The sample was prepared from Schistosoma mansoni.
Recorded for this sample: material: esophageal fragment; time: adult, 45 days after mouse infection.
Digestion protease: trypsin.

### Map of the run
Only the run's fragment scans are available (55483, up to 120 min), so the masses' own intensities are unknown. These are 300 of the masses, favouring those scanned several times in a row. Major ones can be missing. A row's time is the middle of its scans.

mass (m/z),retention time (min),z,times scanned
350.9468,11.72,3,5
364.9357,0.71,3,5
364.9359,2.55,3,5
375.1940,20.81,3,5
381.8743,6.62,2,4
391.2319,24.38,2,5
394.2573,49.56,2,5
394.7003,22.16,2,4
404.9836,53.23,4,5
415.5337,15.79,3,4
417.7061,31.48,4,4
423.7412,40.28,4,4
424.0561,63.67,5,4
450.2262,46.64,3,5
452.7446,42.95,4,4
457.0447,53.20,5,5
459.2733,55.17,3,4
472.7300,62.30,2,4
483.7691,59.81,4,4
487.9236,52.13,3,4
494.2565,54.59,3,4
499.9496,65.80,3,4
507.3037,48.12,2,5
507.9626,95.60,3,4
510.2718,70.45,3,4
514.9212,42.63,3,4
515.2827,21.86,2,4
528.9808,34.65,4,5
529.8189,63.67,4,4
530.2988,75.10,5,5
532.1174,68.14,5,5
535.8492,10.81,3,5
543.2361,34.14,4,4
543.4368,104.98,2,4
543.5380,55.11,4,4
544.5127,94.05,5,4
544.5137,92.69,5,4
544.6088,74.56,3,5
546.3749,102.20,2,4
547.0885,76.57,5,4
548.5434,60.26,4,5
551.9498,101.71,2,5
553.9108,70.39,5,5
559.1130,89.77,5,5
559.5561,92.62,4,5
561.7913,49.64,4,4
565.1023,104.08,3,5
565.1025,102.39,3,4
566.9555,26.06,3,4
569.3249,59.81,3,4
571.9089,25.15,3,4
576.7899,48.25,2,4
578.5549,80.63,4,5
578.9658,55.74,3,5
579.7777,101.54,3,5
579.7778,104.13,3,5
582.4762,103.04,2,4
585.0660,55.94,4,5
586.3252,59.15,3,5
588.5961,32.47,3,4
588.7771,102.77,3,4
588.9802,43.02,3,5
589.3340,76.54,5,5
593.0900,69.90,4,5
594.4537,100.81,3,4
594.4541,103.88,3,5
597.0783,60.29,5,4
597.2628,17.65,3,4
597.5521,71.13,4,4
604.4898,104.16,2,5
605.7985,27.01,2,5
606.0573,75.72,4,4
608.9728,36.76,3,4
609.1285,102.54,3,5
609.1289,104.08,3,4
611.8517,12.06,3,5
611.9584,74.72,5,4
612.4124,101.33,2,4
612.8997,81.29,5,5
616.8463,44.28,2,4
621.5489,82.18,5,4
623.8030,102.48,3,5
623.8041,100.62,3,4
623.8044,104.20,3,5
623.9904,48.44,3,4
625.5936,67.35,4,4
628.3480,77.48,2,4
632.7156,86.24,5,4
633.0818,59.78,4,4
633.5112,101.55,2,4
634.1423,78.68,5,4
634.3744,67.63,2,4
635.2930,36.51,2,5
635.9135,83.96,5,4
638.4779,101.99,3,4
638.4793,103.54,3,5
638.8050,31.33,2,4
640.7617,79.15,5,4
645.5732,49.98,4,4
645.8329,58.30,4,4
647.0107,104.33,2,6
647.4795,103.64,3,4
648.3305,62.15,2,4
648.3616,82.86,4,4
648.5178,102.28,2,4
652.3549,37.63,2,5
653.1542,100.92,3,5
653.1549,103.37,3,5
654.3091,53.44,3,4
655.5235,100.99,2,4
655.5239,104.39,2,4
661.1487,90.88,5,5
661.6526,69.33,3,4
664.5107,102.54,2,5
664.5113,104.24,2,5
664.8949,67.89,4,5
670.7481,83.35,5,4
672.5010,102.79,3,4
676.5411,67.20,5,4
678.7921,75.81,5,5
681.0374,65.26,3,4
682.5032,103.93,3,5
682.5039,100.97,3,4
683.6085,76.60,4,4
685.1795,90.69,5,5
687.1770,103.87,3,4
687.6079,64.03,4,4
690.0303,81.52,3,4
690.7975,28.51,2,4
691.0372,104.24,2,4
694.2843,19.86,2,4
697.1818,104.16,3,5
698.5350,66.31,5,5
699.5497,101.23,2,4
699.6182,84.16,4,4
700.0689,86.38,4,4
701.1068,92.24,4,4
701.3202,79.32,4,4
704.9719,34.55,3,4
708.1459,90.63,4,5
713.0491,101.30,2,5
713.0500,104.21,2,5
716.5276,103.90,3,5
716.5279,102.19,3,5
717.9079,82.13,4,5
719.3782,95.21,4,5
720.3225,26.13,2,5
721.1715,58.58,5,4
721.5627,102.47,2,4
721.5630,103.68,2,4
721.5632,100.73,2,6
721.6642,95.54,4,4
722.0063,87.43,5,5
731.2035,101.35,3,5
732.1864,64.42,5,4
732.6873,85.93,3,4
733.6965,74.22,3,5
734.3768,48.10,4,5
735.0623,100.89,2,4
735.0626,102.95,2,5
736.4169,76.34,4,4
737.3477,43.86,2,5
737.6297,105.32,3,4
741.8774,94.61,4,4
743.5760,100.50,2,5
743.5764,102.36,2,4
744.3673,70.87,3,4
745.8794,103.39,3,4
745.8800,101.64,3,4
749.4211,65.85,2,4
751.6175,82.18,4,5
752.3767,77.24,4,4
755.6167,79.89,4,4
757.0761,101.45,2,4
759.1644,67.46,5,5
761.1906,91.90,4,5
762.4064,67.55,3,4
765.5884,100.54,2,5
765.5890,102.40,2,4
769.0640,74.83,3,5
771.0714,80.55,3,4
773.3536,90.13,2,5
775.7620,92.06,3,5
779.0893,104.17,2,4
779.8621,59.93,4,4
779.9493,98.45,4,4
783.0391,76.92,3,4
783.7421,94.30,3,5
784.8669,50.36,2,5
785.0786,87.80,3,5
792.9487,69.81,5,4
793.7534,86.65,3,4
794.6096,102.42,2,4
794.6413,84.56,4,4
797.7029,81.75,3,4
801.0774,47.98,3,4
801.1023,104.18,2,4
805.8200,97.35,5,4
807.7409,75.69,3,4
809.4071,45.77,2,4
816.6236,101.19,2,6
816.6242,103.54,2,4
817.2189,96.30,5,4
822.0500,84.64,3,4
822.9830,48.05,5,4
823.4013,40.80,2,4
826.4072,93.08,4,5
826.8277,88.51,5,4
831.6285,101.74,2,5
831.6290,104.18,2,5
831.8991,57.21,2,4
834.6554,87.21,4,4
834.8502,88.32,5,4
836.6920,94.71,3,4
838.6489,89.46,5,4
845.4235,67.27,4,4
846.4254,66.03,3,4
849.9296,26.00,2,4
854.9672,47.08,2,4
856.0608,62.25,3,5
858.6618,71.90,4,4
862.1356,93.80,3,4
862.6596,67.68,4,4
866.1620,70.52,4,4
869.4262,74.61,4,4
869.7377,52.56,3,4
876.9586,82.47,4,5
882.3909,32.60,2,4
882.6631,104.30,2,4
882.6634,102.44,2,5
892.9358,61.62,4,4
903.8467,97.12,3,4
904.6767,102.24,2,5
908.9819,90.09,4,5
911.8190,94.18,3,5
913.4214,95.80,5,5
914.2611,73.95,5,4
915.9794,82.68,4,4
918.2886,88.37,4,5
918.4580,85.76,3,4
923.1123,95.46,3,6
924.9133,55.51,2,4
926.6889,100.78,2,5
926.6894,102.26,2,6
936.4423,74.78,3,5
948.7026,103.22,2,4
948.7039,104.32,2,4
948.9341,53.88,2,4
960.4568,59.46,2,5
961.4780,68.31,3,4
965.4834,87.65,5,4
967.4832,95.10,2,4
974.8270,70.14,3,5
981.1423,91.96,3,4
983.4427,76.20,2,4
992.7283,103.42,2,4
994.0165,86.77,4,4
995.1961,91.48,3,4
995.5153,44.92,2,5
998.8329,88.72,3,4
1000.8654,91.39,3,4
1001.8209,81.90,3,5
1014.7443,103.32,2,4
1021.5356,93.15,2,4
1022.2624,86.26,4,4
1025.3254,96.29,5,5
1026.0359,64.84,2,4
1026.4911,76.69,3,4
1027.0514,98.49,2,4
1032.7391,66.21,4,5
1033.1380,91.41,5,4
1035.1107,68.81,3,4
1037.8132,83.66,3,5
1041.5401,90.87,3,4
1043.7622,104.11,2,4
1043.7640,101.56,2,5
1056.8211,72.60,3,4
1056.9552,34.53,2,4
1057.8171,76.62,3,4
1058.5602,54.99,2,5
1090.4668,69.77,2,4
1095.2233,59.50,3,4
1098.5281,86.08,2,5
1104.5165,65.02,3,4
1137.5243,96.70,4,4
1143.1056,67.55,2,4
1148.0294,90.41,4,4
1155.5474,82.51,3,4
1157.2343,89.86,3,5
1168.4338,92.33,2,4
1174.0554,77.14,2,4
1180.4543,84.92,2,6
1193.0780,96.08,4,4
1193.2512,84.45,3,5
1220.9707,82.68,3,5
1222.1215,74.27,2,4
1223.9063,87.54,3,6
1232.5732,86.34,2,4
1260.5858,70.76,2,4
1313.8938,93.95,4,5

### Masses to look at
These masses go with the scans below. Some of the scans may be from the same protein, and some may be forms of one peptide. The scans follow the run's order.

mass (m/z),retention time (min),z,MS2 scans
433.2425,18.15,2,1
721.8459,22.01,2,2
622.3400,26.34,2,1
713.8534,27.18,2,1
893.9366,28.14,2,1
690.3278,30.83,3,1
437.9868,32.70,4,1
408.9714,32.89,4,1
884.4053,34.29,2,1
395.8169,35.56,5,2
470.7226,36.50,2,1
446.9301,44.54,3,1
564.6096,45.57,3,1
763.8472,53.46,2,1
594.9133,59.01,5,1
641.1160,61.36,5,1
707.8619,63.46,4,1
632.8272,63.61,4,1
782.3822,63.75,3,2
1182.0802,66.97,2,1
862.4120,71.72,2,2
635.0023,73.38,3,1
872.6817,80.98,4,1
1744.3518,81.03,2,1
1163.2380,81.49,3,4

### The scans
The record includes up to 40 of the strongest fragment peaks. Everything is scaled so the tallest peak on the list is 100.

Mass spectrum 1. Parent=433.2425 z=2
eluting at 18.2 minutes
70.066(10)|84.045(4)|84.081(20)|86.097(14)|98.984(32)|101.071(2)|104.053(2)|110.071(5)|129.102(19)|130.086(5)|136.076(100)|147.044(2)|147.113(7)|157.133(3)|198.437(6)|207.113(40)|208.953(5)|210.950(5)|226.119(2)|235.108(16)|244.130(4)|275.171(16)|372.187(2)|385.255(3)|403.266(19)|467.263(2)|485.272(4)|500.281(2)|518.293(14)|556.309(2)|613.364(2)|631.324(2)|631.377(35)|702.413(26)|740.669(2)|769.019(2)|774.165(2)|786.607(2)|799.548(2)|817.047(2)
Peptide candidates:
* YALDKGAK, 99%
From: Phosphoglycerate kinase (PGK, P41759)
Ion assignments: K-NH3 immonium at 84.081 | L/I immonium at 86.097 | y(1)-H2O at 129.102 | y(1)-NH3 at 130.086 | Y immonium at 136.076 | y(1) at 147.113 | a(2) at 207.113 | b(2) at 235.108 | int DK at 244.130 | y(3) at 275.171 | int DKGA at 372.187 | y(4)-H2O at 385.255 | y(4) at 403.266 | y(5)-H2O at 500.281 | y(5) at 518.293 | y(6)-H2O at 613.364 | y(6) at 631.377 | y(7) at 702.413

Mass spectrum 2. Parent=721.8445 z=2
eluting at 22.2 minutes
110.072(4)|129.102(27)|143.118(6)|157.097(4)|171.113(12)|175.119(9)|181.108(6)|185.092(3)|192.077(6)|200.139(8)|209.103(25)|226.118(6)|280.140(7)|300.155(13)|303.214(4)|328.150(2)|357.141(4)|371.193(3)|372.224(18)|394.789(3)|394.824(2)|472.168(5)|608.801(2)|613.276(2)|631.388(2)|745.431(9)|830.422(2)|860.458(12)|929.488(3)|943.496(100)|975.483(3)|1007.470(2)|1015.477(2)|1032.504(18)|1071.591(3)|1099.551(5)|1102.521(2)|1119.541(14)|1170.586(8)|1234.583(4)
Peptide candidates:
* AHASM(+15.99)VGC(+57.02)QLPQK, 90%
From: Phosphoglycerate kinase (PGK, P41759)
Ion assignments: H immonium at 110.072 | y(1)-H2O at 129.102 | a(2) at 181.108 | b(2) at 209.103 | b(3) at 280.140 | y(3) at 372.224 | b(6) at 613.276 | y(7) at 830.422 | y(8) at 929.488 | b(10)-CH4SO at 1007.470 | y(10)-CH4SO at 1099.551 | y(11)-CH4SO at 1170.586 | y(11) at 1234.583

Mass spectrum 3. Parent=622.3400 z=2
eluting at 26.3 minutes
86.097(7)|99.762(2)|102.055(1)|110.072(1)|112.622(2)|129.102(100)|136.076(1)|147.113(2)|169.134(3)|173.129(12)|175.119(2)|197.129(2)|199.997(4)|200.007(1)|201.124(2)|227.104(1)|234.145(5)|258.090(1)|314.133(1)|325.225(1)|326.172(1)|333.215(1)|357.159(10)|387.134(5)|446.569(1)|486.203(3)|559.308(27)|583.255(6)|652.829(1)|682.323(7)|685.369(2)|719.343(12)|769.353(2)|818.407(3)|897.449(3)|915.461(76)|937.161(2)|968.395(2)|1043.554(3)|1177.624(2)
Peptide candidates:
* SLKPVC(+57.02)PEVSK, 99%
From: Phosphoglycerate kinase (PGK, P41759)
Ion assignments: L/I immonium at 86.097 | E immonium at 102.055 | y(1)-H2O at 129.102 | y(1) at 147.113 | int PV-CO at 169.134 | a(2) at 173.129 | int PV at 197.129 | b(2) at 201.124 | int PE at 227.104 | y(2) at 234.145 | int C(+57.02)P at 258.090 | int KPV at 325.225 | int PEV at 326.172 | y(3) at 333.215 | int PVC(+57.02) at 357.159 | int C(+57.02)PE at 387.134 | int VC(+57.02)PE at 486.203 | y(5) at 559.308 | int PVC(+57.02)PE at 583.255 | int PVC(+57.02)PEV at 682.323 | b(6) at 685.369 | y(6) at 719.343 | y(7) at 818.407 | y(8)-H2O at 897.449 | y(8) at 915.461 | y(9) at 1043.554

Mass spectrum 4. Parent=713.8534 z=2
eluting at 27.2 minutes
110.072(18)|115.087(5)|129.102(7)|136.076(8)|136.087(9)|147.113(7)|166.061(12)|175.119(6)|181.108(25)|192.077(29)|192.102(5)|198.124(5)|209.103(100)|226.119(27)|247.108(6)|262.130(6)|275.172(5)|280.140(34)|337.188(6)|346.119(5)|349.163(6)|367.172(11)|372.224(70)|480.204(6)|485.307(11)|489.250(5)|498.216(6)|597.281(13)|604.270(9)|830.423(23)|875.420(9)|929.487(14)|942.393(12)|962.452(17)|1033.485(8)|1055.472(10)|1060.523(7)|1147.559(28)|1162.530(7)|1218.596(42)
Relative to scan 2, the neutral mass is about 15.98 Da lighter. Shared peaks include scan 2's b(2), b(3), y(3), y(7) and y(8). Shifted by that mass: that scan's b(6) to 597.281, y(11) to 1218.596.
Peptide candidates:
* AHASMVGC(+57.02)QLPQK, 99%
From: Phosphoglycerate kinase (PGK, P41759)
Ion assignments: H immonium at 110.072 | y(1)-H2O at 129.102 | y(1) at 147.113 | a(2) at 181.108 | int PQ-CO at 198.124 | b(2) at 209.103 | int PQ at 226.119 | b(3)-H2O at 262.130 | y(2) at 275.172 | b(3) at 280.140 | int GC(+57.02)Q at 346.119 | b(4)-H2O at 349.163 | b(4) at 367.172 | y(3) at 372.224 | b(5)-H2O at 480.204 | y(4) at 485.307 | b(5) at 498.216 | b(6) at 597.281 | y(7) at 830.423 | y(8) at 929.487 | b(9) at 942.393 | b(10) at 1055.472 | y(9) at 1060.523 | y(10) at 1147.559 | y(11) at 1218.596
Probable co-eluting peptide: YTEASGTLGNEER/2 at m/z 713.83, with y(1) at 175.119 | y(5) at 604.270 | y(8) at 875.420 | y(9) at 962.452 | y(10) at 1033.485 | y(11) at 1162.530

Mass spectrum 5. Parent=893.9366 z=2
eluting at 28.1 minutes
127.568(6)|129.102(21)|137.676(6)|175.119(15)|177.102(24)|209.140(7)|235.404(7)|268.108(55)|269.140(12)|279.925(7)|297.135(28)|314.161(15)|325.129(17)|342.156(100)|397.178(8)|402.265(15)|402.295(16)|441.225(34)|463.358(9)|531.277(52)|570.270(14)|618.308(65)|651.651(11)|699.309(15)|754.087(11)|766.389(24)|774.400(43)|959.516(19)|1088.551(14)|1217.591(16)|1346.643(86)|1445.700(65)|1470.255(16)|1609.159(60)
Peptide candidates:
* (+57.02)-FHVEEEGKGVSPTGEK, 45%
* FH(+57.02)VEEEGKGVSPTGEK, 30%
From: Phosphoglycerate kinase (PGK, P41759), if the peptide is right
Ion assignments (best match): y(1)-H2O at 129.102 | a(1) at 177.102 | a(2) at 314.161 | b(2) at 342.156 | b(3) at 441.225 | y(5) at 531.277 | b(4) at 570.270 | y(6) at 618.308 | b(5) at 699.309 | y(8) at 774.400 | y(10) at 959.516 | y(11) at 1088.551 | y(12) at 1217.591 | y(13) at 1346.643 | y(14) at 1445.700

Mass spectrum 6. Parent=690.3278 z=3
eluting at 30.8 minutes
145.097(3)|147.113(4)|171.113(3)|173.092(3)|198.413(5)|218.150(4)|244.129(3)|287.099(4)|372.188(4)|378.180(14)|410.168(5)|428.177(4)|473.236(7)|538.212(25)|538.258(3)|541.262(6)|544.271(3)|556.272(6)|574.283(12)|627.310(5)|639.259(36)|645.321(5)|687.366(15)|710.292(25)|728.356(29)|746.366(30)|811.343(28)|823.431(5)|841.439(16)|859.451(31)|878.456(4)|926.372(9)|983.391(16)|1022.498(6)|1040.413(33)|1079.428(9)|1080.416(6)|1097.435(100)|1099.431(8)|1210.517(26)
Peptide candidates:
* ATKN(+0.98)GATTIIGGGDTATC(+57.02)C(+57.02)AK, 75%
From: Phosphoglycerate kinase (PGK, P41759), if the peptide is right
Ion assignments: a(2) at 145.097 | y(1) at 147.113 | int IG at 171.113 | b(2) at 173.092 | y(2) at 218.150 | int KN(+0.98) at 244.129 | int GGGD at 287.099 | int KN(+0.98)GA at 372.188 | y(3) at 378.180 | b(5) at 473.236 | y(4) at 538.212 | b(6) at 544.271 | b(7)-H2O at 627.310 | y(5) at 639.259 | b(7) at 645.321 | y(6) at 710.292 | b(8)-H2O at 728.356 | b(8) at 746.366 | y(7) at 811.343 | b(9)-H2O at 841.439 | b(9) at 859.451 | y(8) at 926.372 | y(9) at 983.391 | y(10) at 1040.413 | y(11)-H2O at 1079.428 | y(11)-NH3 at 1080.416 | y(11) at 1097.435 | y(12) at 1210.517

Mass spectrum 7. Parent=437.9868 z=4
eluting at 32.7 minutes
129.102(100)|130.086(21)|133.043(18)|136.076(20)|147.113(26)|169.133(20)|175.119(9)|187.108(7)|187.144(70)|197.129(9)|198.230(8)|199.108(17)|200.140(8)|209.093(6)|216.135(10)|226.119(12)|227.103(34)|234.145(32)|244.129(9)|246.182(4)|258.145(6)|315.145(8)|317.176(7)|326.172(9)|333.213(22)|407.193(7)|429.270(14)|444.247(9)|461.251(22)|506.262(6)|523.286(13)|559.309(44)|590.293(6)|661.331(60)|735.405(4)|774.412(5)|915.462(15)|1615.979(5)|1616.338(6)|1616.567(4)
Compared with scan 3, this peptide measures about 505.25 Da heavier. The peaks in common include scan 3's y(1), y(2), y(3), y(5) and y(8).
Peptide candidates:
* VDKYSLKPVC(+57.02)PEVSK, 90%
From: Phosphoglycerate kinase (PGK, P41759)
Ion assignments: y(1)-H2O at 129.102 | y(1)-NH3 at 130.086 | C(cam) immonium at 133.043 | Y immonium at 136.076 | y(1) at 147.113 | a(2) at 187.108 | y(2)-H2O at 216.135 | y(2) at 234.145 | b(3)-NH3 at 326.172 | y(3) at 333.213 | int DKY at 407.193 | y(4)-H2O at 444.247 | b(4) at 506.262 | y(5) at 559.309 | y(8) at 915.462
Probable co-eluting peptide: TLAEWQK/2 at m/z 438.24, with y(3) at 461.251 | y(4) at 590.293 | y(5) at 661.331 | y(6) at 774.412

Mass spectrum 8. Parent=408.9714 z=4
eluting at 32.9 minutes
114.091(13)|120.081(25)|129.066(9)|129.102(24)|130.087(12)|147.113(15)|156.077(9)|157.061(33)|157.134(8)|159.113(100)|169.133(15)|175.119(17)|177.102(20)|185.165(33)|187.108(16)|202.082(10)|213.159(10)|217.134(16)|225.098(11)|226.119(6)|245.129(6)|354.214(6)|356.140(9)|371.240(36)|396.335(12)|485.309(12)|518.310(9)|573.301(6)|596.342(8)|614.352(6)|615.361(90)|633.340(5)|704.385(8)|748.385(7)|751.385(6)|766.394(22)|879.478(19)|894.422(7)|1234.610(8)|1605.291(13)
Peptide candidates:
* SVVLMSHLGRPDGHK, 90%
From: Phosphoglycerate kinase (PGK, P41759)
Ion assignments: y(1)-H2O at 129.102 | y(1)-NH3 at 130.087 | y(1) at 147.113 | a(2) at 159.113 | b(2) at 187.108 | int MSH at 356.140 | y(7)-H2O at 748.385 | y(7) at 766.394 | y(8) at 879.478 | y(11) at 1234.610

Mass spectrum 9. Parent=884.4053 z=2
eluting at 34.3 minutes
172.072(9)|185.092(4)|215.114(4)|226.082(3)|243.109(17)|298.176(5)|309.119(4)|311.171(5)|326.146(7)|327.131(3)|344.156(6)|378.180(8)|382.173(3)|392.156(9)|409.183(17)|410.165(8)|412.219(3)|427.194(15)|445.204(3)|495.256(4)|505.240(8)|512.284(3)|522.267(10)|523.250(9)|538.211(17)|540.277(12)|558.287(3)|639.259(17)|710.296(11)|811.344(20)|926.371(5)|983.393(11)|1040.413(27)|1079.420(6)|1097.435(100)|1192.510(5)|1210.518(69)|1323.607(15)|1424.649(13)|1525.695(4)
Peptide candidates:
* NGATTIIGGGDTATC(+57.02)C(+57.02)AK, 99%
From: Phosphoglycerate kinase (PGK, P41759)
Ion assignments: b(2) at 172.072 | a(3) at 215.114 | b(3)-NH3 at 226.082 | b(3) at 243.109 | b(4)-H2O at 326.146 | b(4)-NH3 at 327.131 | b(4) at 344.156 | y(3) at 378.180 | b(5)-H2O at 427.194 | b(5) at 445.204 | y(4) at 538.211 | b(6)-H2O at 540.277 | b(6) at 558.287 | y(5) at 639.259 | y(6) at 710.296 | y(7) at 811.344 | y(8) at 926.371 | y(9) at 983.393 | y(10) at 1040.413 | y(11)-H2O at 1079.420 | y(11) at 1097.435 | y(12)-H2O at 1192.510 | y(12) at 1210.518 | y(13) at 1323.607 | y(14) at 1424.649 | y(15) at 1525.695

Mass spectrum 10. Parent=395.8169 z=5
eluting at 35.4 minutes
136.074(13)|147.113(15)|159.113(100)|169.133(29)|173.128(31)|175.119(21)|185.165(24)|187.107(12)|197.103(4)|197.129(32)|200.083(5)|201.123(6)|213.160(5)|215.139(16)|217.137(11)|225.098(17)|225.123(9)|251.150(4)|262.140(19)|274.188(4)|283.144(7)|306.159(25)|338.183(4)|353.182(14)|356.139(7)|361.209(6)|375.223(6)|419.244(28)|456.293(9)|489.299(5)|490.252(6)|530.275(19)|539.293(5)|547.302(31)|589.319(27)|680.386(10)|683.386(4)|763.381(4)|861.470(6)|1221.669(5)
Against scan 8, the neutral mass is about 342.19 Da heavier. Shared peaks include that scan's b(2) and y(1). Shifted by that mass: scan 8's y(8) to 1221.669 (y(11) here).
Peptide candidates:
* SVVLMSHLGRPDGHKVDK, 90%
From: Phosphoglycerate kinase (PGK, P41759)
Ion assignments: y(1) at 147.113 | a(2) at 159.113 | b(2) at 187.107 | y(2) at 262.140 | int SHL at 338.183 | int MSH at 356.139 | y(3) at 361.209 | y(4) at 489.299 | b(11)^2+ at 589.319 | y(6) at 683.386 | y(11) at 1221.669

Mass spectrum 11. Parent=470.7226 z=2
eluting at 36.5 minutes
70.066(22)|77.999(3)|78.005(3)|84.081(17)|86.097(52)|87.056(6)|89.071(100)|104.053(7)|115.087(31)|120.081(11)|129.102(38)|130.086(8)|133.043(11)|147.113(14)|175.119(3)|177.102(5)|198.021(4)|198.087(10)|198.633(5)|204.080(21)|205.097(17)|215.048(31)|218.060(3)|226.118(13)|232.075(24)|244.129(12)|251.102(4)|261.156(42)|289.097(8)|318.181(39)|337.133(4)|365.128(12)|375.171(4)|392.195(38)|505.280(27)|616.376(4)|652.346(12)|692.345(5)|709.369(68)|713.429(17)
Peptide candidates:
* AC(+57.02)GFLMNK, 99%
From: Phosphoglycerate kinase (PGK, P41759)
Ion assignments: K-NH3 immonium at 84.081 | L/I immonium at 86.097 | N immonium at 87.056 | M immonium at 104.053 | F immonium at 120.081 | y(1)-H2O at 129.102 | y(1)-NH3 at 130.086 | C(cam) immonium at 133.043 | y(1) at 147.113 | int GF-CO at 177.102 | a(2) at 204.080 | int GF at 205.097 | int C(+57.02)G at 218.060 | b(2) at 232.075 | y(2)-NH3 at 244.129 | y(2) at 261.156 | b(3) at 289.097 | int GFL at 318.181 | int C(+57.02)GF at 365.128 | y(3)-NH3 at 375.171 | y(3) at 392.195 | y(4) at 505.280 | y(5) at 652.346 | y(6)-NH3 at 692.345 | y(6) at 709.369

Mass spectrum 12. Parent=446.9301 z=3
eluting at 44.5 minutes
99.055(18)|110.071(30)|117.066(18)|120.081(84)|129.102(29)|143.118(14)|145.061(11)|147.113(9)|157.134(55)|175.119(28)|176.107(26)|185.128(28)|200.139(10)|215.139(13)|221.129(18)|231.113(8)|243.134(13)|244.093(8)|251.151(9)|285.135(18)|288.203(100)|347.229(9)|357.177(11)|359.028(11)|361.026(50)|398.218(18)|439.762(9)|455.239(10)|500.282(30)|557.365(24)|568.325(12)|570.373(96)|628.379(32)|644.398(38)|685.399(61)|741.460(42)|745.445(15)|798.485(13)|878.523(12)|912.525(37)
Peptide candidates:
* LALENIN(+0.98)GPLKR, 98%
From: GDP-L-fucose synthase (GMER, C1M169)
Ion assignments: a(2) at 157.134 | y(1) at 175.119 | b(2) at 185.128 | y(3)-NH3^2+ at 200.139 | int LEN at 357.177 | y(5) at 570.373 | y(6) at 685.399 | y(7) at 798.485 | y(8) at 912.525

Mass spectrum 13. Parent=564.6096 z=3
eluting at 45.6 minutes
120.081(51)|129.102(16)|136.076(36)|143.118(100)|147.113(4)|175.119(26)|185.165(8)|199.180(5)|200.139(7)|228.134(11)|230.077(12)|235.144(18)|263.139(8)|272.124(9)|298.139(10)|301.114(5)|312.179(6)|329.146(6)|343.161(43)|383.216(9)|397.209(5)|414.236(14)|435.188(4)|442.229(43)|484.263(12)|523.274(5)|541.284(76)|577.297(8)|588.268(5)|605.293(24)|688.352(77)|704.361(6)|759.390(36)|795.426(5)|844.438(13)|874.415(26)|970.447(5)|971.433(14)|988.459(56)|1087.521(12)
Peptide candidates:
* (+57.02)-LGDVYVNDAFGTAHR, 75%
From: Phosphoglycerate kinase (PGK, P41759), if the peptide is right
Ion assignments: F immonium at 120.081 | Y immonium at 136.076 | a(1) at 143.118 | y(1) at 175.119 | a(2) at 200.139 | b(2) at 228.134 | int ND at 230.077 | int VY-CO at 235.144 | int VY at 263.139 | int GDV at 272.124 | int NDA at 301.114 | y(2) at 312.179 | int VND at 329.146 | b(3) at 343.161 | y(3) at 383.216 | a(4) at 414.236 | int GDVY at 435.188 | b(4) at 442.229 | y(4) at 484.263 | y(5)-H2O at 523.274 | y(5) at 541.284 | a(5) at 577.297 | b(5) at 605.293 | y(6) at 688.352 | b(6) at 704.361 | y(7) at 759.390 | y(8) at 874.415 | y(9)-H2O at 970.447 | y(9)-NH3 at 971.433 | y(9) at 988.459 | y(10) at 1087.521

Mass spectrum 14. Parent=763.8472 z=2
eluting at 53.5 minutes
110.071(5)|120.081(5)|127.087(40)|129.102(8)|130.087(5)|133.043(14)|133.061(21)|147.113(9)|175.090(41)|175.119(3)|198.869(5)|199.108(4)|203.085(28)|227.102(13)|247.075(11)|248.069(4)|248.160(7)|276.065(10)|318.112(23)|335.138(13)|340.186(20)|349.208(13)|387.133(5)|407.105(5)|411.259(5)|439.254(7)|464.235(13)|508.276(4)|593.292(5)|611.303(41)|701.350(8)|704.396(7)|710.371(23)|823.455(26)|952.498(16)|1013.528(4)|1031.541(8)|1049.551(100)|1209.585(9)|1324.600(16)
Peptide candidates:
* AMDC(+57.02)PELVFDTTK, 99%
From: GDP-L-fucose synthase (GMER, C1M169)
Ion assignments: F immonium at 120.081 | y(1)-H2O at 129.102 | y(1)-NH3 at 130.087 | C(cam) immonium at 133.043 | y(1) at 147.113 | a(2) at 175.090 | int PE-CO at 199.108 | b(2) at 203.085 | int PE at 227.102 | int MD at 247.075 | int DC(+57.02)-CO at 248.069 | y(2) at 248.160 | int DC(+57.02) at 276.065 | b(3) at 318.112 | int PEL at 340.186 | y(3) at 349.208 | int C(+57.02)PE at 387.133 | int MDC(+57.02) at 407.105 | int PELV at 439.254 | y(4) at 464.235 | y(5)-H2O at 593.292 | y(5) at 611.303 | int PELVFD at 701.350 | y(6) at 710.371 | y(7) at 823.455 | y(8) at 952.498 | y(9)-H2O at 1031.541 | y(9) at 1049.551 | y(10) at 1209.585 | y(11) at 1324.600

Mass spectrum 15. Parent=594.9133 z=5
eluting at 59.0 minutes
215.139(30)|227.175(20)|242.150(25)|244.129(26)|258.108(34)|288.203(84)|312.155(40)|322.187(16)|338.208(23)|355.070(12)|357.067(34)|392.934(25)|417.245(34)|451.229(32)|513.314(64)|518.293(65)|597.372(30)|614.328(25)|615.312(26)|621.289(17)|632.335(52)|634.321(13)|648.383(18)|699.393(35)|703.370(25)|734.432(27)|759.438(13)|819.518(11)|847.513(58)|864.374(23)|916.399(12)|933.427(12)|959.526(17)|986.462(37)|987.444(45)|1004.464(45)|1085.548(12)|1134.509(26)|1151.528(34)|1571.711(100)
Peptide candidates:
* AKNVAIHLPVDFVTADKFADDANTEIR, 90%
From: Phosphoglycerate kinase (PGK, P41759)
Ion assignments: int DK at 244.129 | y(2) at 288.203 | int PVD at 312.155 | int AIH at 322.187 | y(3) at 417.245 | b(10)-H2O^2+ at 513.314 | y(4) at 518.293 | b(6) at 597.372 | y(5)-H2O at 614.328 | y(5)-NH3 at 615.312 | y(5) at 632.335 | y(6) at 703.370 | b(7) at 734.432 | a(8) at 819.518 | b(8) at 847.513 | y(8)-NH3 at 916.399 | y(8) at 933.427 | y(9)-H2O at 986.462 | y(9)-NH3 at 987.444 | y(9) at 1004.464 | y(10)-NH3 at 1134.509 | y(10) at 1151.528

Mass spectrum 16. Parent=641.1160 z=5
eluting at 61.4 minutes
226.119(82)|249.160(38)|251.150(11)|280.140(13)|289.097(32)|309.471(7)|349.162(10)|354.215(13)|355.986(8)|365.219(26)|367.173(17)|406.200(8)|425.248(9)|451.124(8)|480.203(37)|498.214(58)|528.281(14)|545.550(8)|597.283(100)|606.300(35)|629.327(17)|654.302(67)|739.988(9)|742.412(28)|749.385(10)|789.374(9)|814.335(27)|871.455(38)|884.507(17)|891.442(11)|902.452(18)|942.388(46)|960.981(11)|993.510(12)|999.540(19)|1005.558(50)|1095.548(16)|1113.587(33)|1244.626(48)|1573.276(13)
Peptide candidates:
* AHASMVGC(+57.02)QLPQKAC(+57.02)GFLMNKELTYFAK picked at isotope +1, 95%
From: Phosphoglycerate kinase (PGK, P41759)
Ion assignments: int PQ at 226.119 | b(3) at 280.140 | int C(+57.02)Q at 289.097 | b(4)-H2O at 349.162 | int PQK at 354.215 | y(3) at 365.219 | b(4) at 367.173 | int PQKA at 425.248 | b(5)-H2O at 480.203 | b(5) at 498.214 | y(4) at 528.281 | b(6) at 597.283 | y(5) at 629.327 | b(7) at 654.302 | y(6) at 742.412 | b(8) at 814.335 | y(7) at 871.455 | b(9) at 942.388 | y(16)^2+ at 960.981 | y(8) at 999.540 | y(9) at 1113.587 | y(10) at 1244.626

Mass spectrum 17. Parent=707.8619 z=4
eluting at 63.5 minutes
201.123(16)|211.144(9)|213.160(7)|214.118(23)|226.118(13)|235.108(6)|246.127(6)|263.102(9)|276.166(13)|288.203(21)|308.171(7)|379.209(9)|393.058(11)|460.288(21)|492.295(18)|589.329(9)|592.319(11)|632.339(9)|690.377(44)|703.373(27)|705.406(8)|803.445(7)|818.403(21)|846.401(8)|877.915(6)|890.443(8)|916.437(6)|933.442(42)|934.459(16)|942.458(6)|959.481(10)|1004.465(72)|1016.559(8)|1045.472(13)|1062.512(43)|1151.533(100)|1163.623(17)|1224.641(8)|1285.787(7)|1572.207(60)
Relative to scan 15, this peptide measures about 142.11 Da lighter. The peaks in common include that scan's y(2), y(5), y(6), y(8), y(9) and y(10). Shifted by that mass: that scan's b(7) to 592.319 (b(5) here), b(8) to 705.406 (b(6) here).
Peptide candidates:
* NVAIH(+57.02)LPVDFVTADKFADDANTEIR, 70%
From: Phosphoglycerate kinase (PGK, P41759), if the peptide is right
Ion assignments: int VT at 201.123 | int LP at 211.144 | b(2) at 214.118 | int DF-CO at 235.108 | int DF at 263.102 | y(2) at 288.203 | int IH(+57.02) at 308.171 | int AIH(+57.02) at 379.209 | int AIH(+57.02)L at 492.295 | b(5) at 592.319 | y(5) at 632.339 | y(6) at 703.373 | b(6) at 705.406 | y(7) at 818.403 | y(8) at 933.442 | y(9) at 1004.465 | b(9) at 1016.559 | y(19)^2+ at 1062.512 | y(10) at 1151.533 | b(10) at 1163.623

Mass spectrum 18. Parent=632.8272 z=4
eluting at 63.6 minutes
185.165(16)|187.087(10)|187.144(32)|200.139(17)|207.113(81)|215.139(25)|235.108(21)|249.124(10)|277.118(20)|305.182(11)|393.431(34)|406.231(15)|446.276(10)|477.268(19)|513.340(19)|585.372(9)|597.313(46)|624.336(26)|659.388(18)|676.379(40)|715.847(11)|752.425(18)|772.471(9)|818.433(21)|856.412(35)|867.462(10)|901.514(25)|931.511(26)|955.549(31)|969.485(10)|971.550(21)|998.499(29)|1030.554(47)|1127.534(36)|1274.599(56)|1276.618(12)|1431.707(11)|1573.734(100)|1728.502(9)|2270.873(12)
Peptide candidates:
* AKTIVWNGPMGVFEMDKFATGTK, 90%
From: Phosphoglycerate kinase (PGK, P41759)
Ion assignments: b(2) at 200.139 | y(3) at 305.182 | y(4) at 406.231 | y(5) at 477.268 | b(5) at 513.340 | y(6) at 624.336 | y(13)^2+ at 715.847 | y(7) at 752.425 | y(8) at 867.462 | y(9) at 998.499 | y(10) at 1127.534 | y(11) at 1274.599

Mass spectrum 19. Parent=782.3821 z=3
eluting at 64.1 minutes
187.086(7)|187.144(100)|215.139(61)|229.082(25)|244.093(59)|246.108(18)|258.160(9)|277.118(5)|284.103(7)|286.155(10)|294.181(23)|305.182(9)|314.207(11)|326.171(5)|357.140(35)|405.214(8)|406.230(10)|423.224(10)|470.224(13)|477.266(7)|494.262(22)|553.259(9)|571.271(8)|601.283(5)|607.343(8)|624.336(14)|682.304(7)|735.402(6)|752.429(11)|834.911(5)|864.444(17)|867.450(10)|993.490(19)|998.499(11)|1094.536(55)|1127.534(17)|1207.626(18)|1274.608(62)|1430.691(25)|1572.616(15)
Compared with scan 18, this peptide measures about 183.16 Da lighter. The peaks in common include that scan's y(4), y(5), y(6), y(7), y(8), y(9), y(10) and y(11).
Peptide candidates:
* TIVWNGPM(+15.99)GVFEMDKFATGTK, 99%
From: Phosphoglycerate kinase (PGK, P41759)
Ion assignments: a(2) at 187.144 | b(2) at 215.139 | int VW-CO at 258.160 | int FE at 277.118 | int VW at 286.155 | y(3) at 305.182 | b(3) at 314.207 | y(4) at 406.230 | y(5) at 477.266 | y(6) at 624.336 | y(7)-NH3 at 735.402 | y(7) at 752.429 | y(8) at 867.450 | y(9) at 998.499 | y(10) at 1127.534 | y(11) at 1274.608 | y(13) at 1430.691

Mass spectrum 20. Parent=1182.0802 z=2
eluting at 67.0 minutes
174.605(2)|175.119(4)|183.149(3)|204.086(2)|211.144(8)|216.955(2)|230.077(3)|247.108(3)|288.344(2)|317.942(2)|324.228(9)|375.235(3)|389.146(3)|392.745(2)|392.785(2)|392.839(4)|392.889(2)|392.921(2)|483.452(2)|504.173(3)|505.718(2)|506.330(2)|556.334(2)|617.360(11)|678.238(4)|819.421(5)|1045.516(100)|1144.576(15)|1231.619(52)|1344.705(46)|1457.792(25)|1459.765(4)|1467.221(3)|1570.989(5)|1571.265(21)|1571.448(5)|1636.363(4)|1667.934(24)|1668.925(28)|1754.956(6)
Peptide candidates:
* EYNDSSPIILSVPESDEISIR, 99%
From: GDP-L-fucose synthase (GMER, C1M169)
Ion assignments: y(1) at 175.119 | int PI-CO at 183.149 | int PI at 211.144 | int ND at 230.077 | int PII at 324.228 | y(3) at 375.235 | b(3)-H2O at 389.146 | b(4)-H2O at 504.173 | y(5) at 617.360 | b(6)-H2O at 678.238 | y(7) at 819.421 | y(9) at 1045.516 | y(10) at 1144.576 | y(11) at 1231.619 | y(12) at 1344.705 | y(13) at 1457.792 | y(15) at 1667.934 | y(15) M+1 at 1668.925 | y(16) at 1754.956

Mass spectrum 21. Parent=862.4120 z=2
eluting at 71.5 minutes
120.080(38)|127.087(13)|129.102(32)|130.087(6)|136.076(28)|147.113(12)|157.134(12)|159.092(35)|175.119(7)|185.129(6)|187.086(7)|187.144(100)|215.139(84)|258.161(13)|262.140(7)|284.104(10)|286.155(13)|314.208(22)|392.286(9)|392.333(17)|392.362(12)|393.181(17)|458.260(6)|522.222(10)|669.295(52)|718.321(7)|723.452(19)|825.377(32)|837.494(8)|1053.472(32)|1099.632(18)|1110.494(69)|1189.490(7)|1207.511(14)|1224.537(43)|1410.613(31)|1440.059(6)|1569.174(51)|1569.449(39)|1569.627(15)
Peptide candidates:
* TIVWNGPMGVFEMDK, 99%
From: Phosphoglycerate kinase (PGK, P41759)
Ion assignments: F immonium at 120.080 | y(1)-H2O at 129.102 | y(1)-NH3 at 130.087 | y(1) at 147.113 | W immonium at 159.092 | a(2) at 187.144 | b(2) at 215.139 | int VW-CO at 258.161 | y(2) at 262.140 | int VW at 286.155 | b(3) at 314.208 | y(3) at 393.181 | y(4) at 522.222 | y(5) at 669.295 | y(7) at 825.377 | y(9) at 1053.472 | y(10) at 1110.494 | y(11)-NH3 at 1207.511 | y(11) at 1224.537 | y(12) at 1410.613

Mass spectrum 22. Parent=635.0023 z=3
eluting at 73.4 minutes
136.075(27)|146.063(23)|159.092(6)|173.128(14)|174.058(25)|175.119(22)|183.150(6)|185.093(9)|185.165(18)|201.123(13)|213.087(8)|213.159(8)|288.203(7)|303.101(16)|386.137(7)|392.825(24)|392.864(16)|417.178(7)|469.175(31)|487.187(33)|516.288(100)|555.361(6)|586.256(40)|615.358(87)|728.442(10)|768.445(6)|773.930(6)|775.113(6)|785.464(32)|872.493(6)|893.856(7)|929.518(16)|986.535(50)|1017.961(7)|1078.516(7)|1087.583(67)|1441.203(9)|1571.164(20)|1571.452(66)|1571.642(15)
Peptide candidates:
* (+42.01)-METTVLVTGGSGLVGNGIR, 99%
From: GDP-L-fucose synthase (GMER, C1M169)
Ion assignments: a(1) at 146.063 | int TV-CO at 173.128 | b(1) at 174.058 | y(1) at 175.119 | int VL-CO at 185.165 | int TV at 201.123 | int VL at 213.159 | y(2) at 288.203 | b(2) at 303.101 | b(3)-H2O at 386.137 | b(4)-H2O at 487.187 | y(5) at 516.288 | b(5)-H2O at 586.256 | y(6) at 615.358 | y(7) at 728.442 | y(8) at 785.464 | y(9) at 872.493 | y(10) at 929.518 | y(11) at 986.535 | y(12) at 1087.583

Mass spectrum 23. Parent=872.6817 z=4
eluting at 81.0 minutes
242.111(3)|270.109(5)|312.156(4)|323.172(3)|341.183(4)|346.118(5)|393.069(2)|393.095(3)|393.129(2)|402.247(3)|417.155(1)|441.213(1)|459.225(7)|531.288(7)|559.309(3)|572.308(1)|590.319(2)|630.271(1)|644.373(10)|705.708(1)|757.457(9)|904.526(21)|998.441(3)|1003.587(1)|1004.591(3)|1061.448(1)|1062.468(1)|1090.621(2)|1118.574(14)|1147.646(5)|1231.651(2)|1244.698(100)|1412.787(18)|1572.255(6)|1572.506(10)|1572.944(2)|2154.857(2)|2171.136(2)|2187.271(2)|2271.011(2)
Peptide candidates:
* EVTFLNDC(+57.02)VGPDVVNAC(+57.02)ANPAPGSVFLLENLR, 90%
From: Phosphoglycerate kinase (PGK, P41759)
Ion assignments: int PGS at 242.111 | int GPD at 270.109 | b(3)-H2O at 312.156 | int PAPG at 323.172 | int PGSV at 341.183 | int NAC(+57.02) at 346.118 | y(3) at 402.247 | int NAC(+57.02)A at 417.155 | b(4)-H2O at 459.225 | y(4) at 531.288 | b(5)-H2O at 572.308 | b(5) at 590.319 | y(5) at 644.373 | y(6) at 757.457 | y(7) at 904.526 | y(8) at 1003.587 | y(9) at 1090.621 | y(10) at 1147.646 | y(11) at 1244.698 | y(13) at 1412.787

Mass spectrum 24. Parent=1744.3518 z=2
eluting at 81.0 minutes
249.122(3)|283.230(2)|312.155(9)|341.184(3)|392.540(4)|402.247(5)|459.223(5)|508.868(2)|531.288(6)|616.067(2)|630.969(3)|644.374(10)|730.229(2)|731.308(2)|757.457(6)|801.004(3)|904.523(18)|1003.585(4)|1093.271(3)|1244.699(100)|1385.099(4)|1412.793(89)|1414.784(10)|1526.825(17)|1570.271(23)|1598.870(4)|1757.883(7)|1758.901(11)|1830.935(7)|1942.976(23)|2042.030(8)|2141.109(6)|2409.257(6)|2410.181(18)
The same neutral mass as scan 23, in a different charge state and at about the same time. The peaks in common include that scan's y(3), y(4), y(5), y(6), y(7), y(8), y(11) and y(13).
Peptide candidates:
* EVTFLNDC(+57.02)VGPDVVNAC(+57.02)ANPAPGSVFLLENLR, 90%
From: Phosphoglycerate kinase (PGK, P41759)
Ion assignments: int TF at 249.122 | b(3)-H2O at 312.155 | int PGSV at 341.184 | y(3) at 402.247 | b(4)-H2O at 459.223 | y(4) at 531.288 | y(5) at 644.374 | y(6) at 757.457 | y(7) at 904.523 | y(8) at 1003.585 | y(11) at 1244.699 | y(13) at 1412.793 | y(14) at 1526.825 | y(16) at 1757.883 | y(16) M+1 at 1758.901 | y(18) at 1942.976 | y(19) at 2042.030 | y(20) at 2141.109 | y(23) at 2410.181

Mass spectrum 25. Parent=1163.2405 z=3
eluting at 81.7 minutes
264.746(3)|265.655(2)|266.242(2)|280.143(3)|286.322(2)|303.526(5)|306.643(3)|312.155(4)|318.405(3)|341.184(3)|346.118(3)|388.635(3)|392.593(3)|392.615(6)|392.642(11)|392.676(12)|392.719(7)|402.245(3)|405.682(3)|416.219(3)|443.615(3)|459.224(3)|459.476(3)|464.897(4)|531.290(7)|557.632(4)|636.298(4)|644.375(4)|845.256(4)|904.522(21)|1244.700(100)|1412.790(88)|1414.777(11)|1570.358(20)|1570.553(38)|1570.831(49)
Same neutral mass as scan 23, at another charge. Shared peaks include that scan's y(3), y(4), y(5), y(7), y(11) and y(13).
Peptide candidates:
* EVTFLNDC(+57.02)VGPDVVNAC(+57.02)ANPAPGSVFLLENLR, 60%
From: Phosphoglycerate kinase (PGK, P41759), if the peptide is right
Ion assignments: b(3)-H2O at 312.155 | int PGSV at 341.184 | int NAC(+57.02) at 346.118 | y(3) at 402.245 | b(4)-H2O at 459.224 | y(4) at 531.290 | y(5) at 644.375 | y(7) at 904.522 | y(11) at 1244.700 | y(13) at 1412.790

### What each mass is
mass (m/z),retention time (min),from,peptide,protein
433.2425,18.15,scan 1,YALDKGAK,PGK
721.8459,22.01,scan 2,AHASM(+15.99)VGC(+57.02)QLPQK,PGK
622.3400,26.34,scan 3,SLKPVC(+57.02)PEVSK,PGK
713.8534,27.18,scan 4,AHASMVGC(+57.02)QLPQK,PGK
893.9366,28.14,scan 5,(+57.02)-FHVEEEGKGVSPTGEK (only a guess),"PGK, if the peptide is right"
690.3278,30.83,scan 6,ATKN(+0.98)GATTIIGGGDTATC(+57.02)C(+57.02)AK (uncertain),"PGK, if the peptide is right"
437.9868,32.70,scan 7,VDKYSLKPVC(+57.02)PEVSK,PGK
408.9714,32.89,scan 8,SVVLMSHLGRPDGHK,PGK
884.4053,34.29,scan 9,NGATTIIGGGDTATC(+57.02)C(+57.02)AK,PGK
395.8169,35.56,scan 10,SVVLMSHLGRPDGHKVDK,PGK
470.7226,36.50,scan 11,AC(+57.02)GFLMNK,PGK
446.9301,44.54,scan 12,LALENIN(+0.98)GPLKR,GMER
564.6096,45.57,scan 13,(+57.02)-LGDVYVNDAFGTAHR (uncertain),"PGK, if the peptide is right"
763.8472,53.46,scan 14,AMDC(+57.02)PELVFDTTK,GMER
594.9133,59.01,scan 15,AKNVAIHLPVDFVTADKFADDANTEIR,PGK
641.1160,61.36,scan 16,AHASMVGC(+57.02)QLPQKAC(+57.02)GFLMNKELTYFAK picked at isotope +1,PGK
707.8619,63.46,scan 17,NVAIH(+57.02)LPVDFVTADKFADDANTEIR (uncertain),"PGK, if the peptide is right"
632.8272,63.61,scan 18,AKTIVWNGPMGVFEMDKFATGTK,PGK
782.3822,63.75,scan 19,TIVWNGPM(+15.99)GVFEMDKFATGTK,PGK
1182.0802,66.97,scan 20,EYNDSSPIILSVPESDEISIR,GMER
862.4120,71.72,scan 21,TIVWNGPMGVFEMDK,PGK
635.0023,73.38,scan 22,(+42.01)-METTVLVTGGSGLVGNGIR,GMER
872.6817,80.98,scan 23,EVTFLNDC(+57.02)VGPDVVNAC(+57.02)ANPAPGSVFLLENLR,PGK
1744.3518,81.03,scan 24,EVTFLNDC(+57.02)VGPDVVNAC(+57.02)ANPAPGSVFLLENLR,PGK
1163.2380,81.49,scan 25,EVTFLNDC(+57.02)VGPDVVNAC(+57.02)ANPAPGSVFLLENLR (uncertain),"PGK, if the peptide is right"

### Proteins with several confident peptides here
- Scans 1, 2, 3, 4, 7, 8, 9, 10, 11, 15, 16, 18, 19, 21, 23 and 24: 14 peptides of Phosphoglycerate kinase (PGK, P41759). These scans cover residues 48-85, 90-121, 170-197, 273-299, 329-351 and 363-380 of its 416 residues. Scans 5, 6, 13, 17 and 25 may belong here too.
- Scans 12, 14, 20 and 22: 4 peptides of GDP-L-fucose synthase (GMER, C1M169). These scans cover residues 1-31, 231-251 and 260-272 of its 318 residues.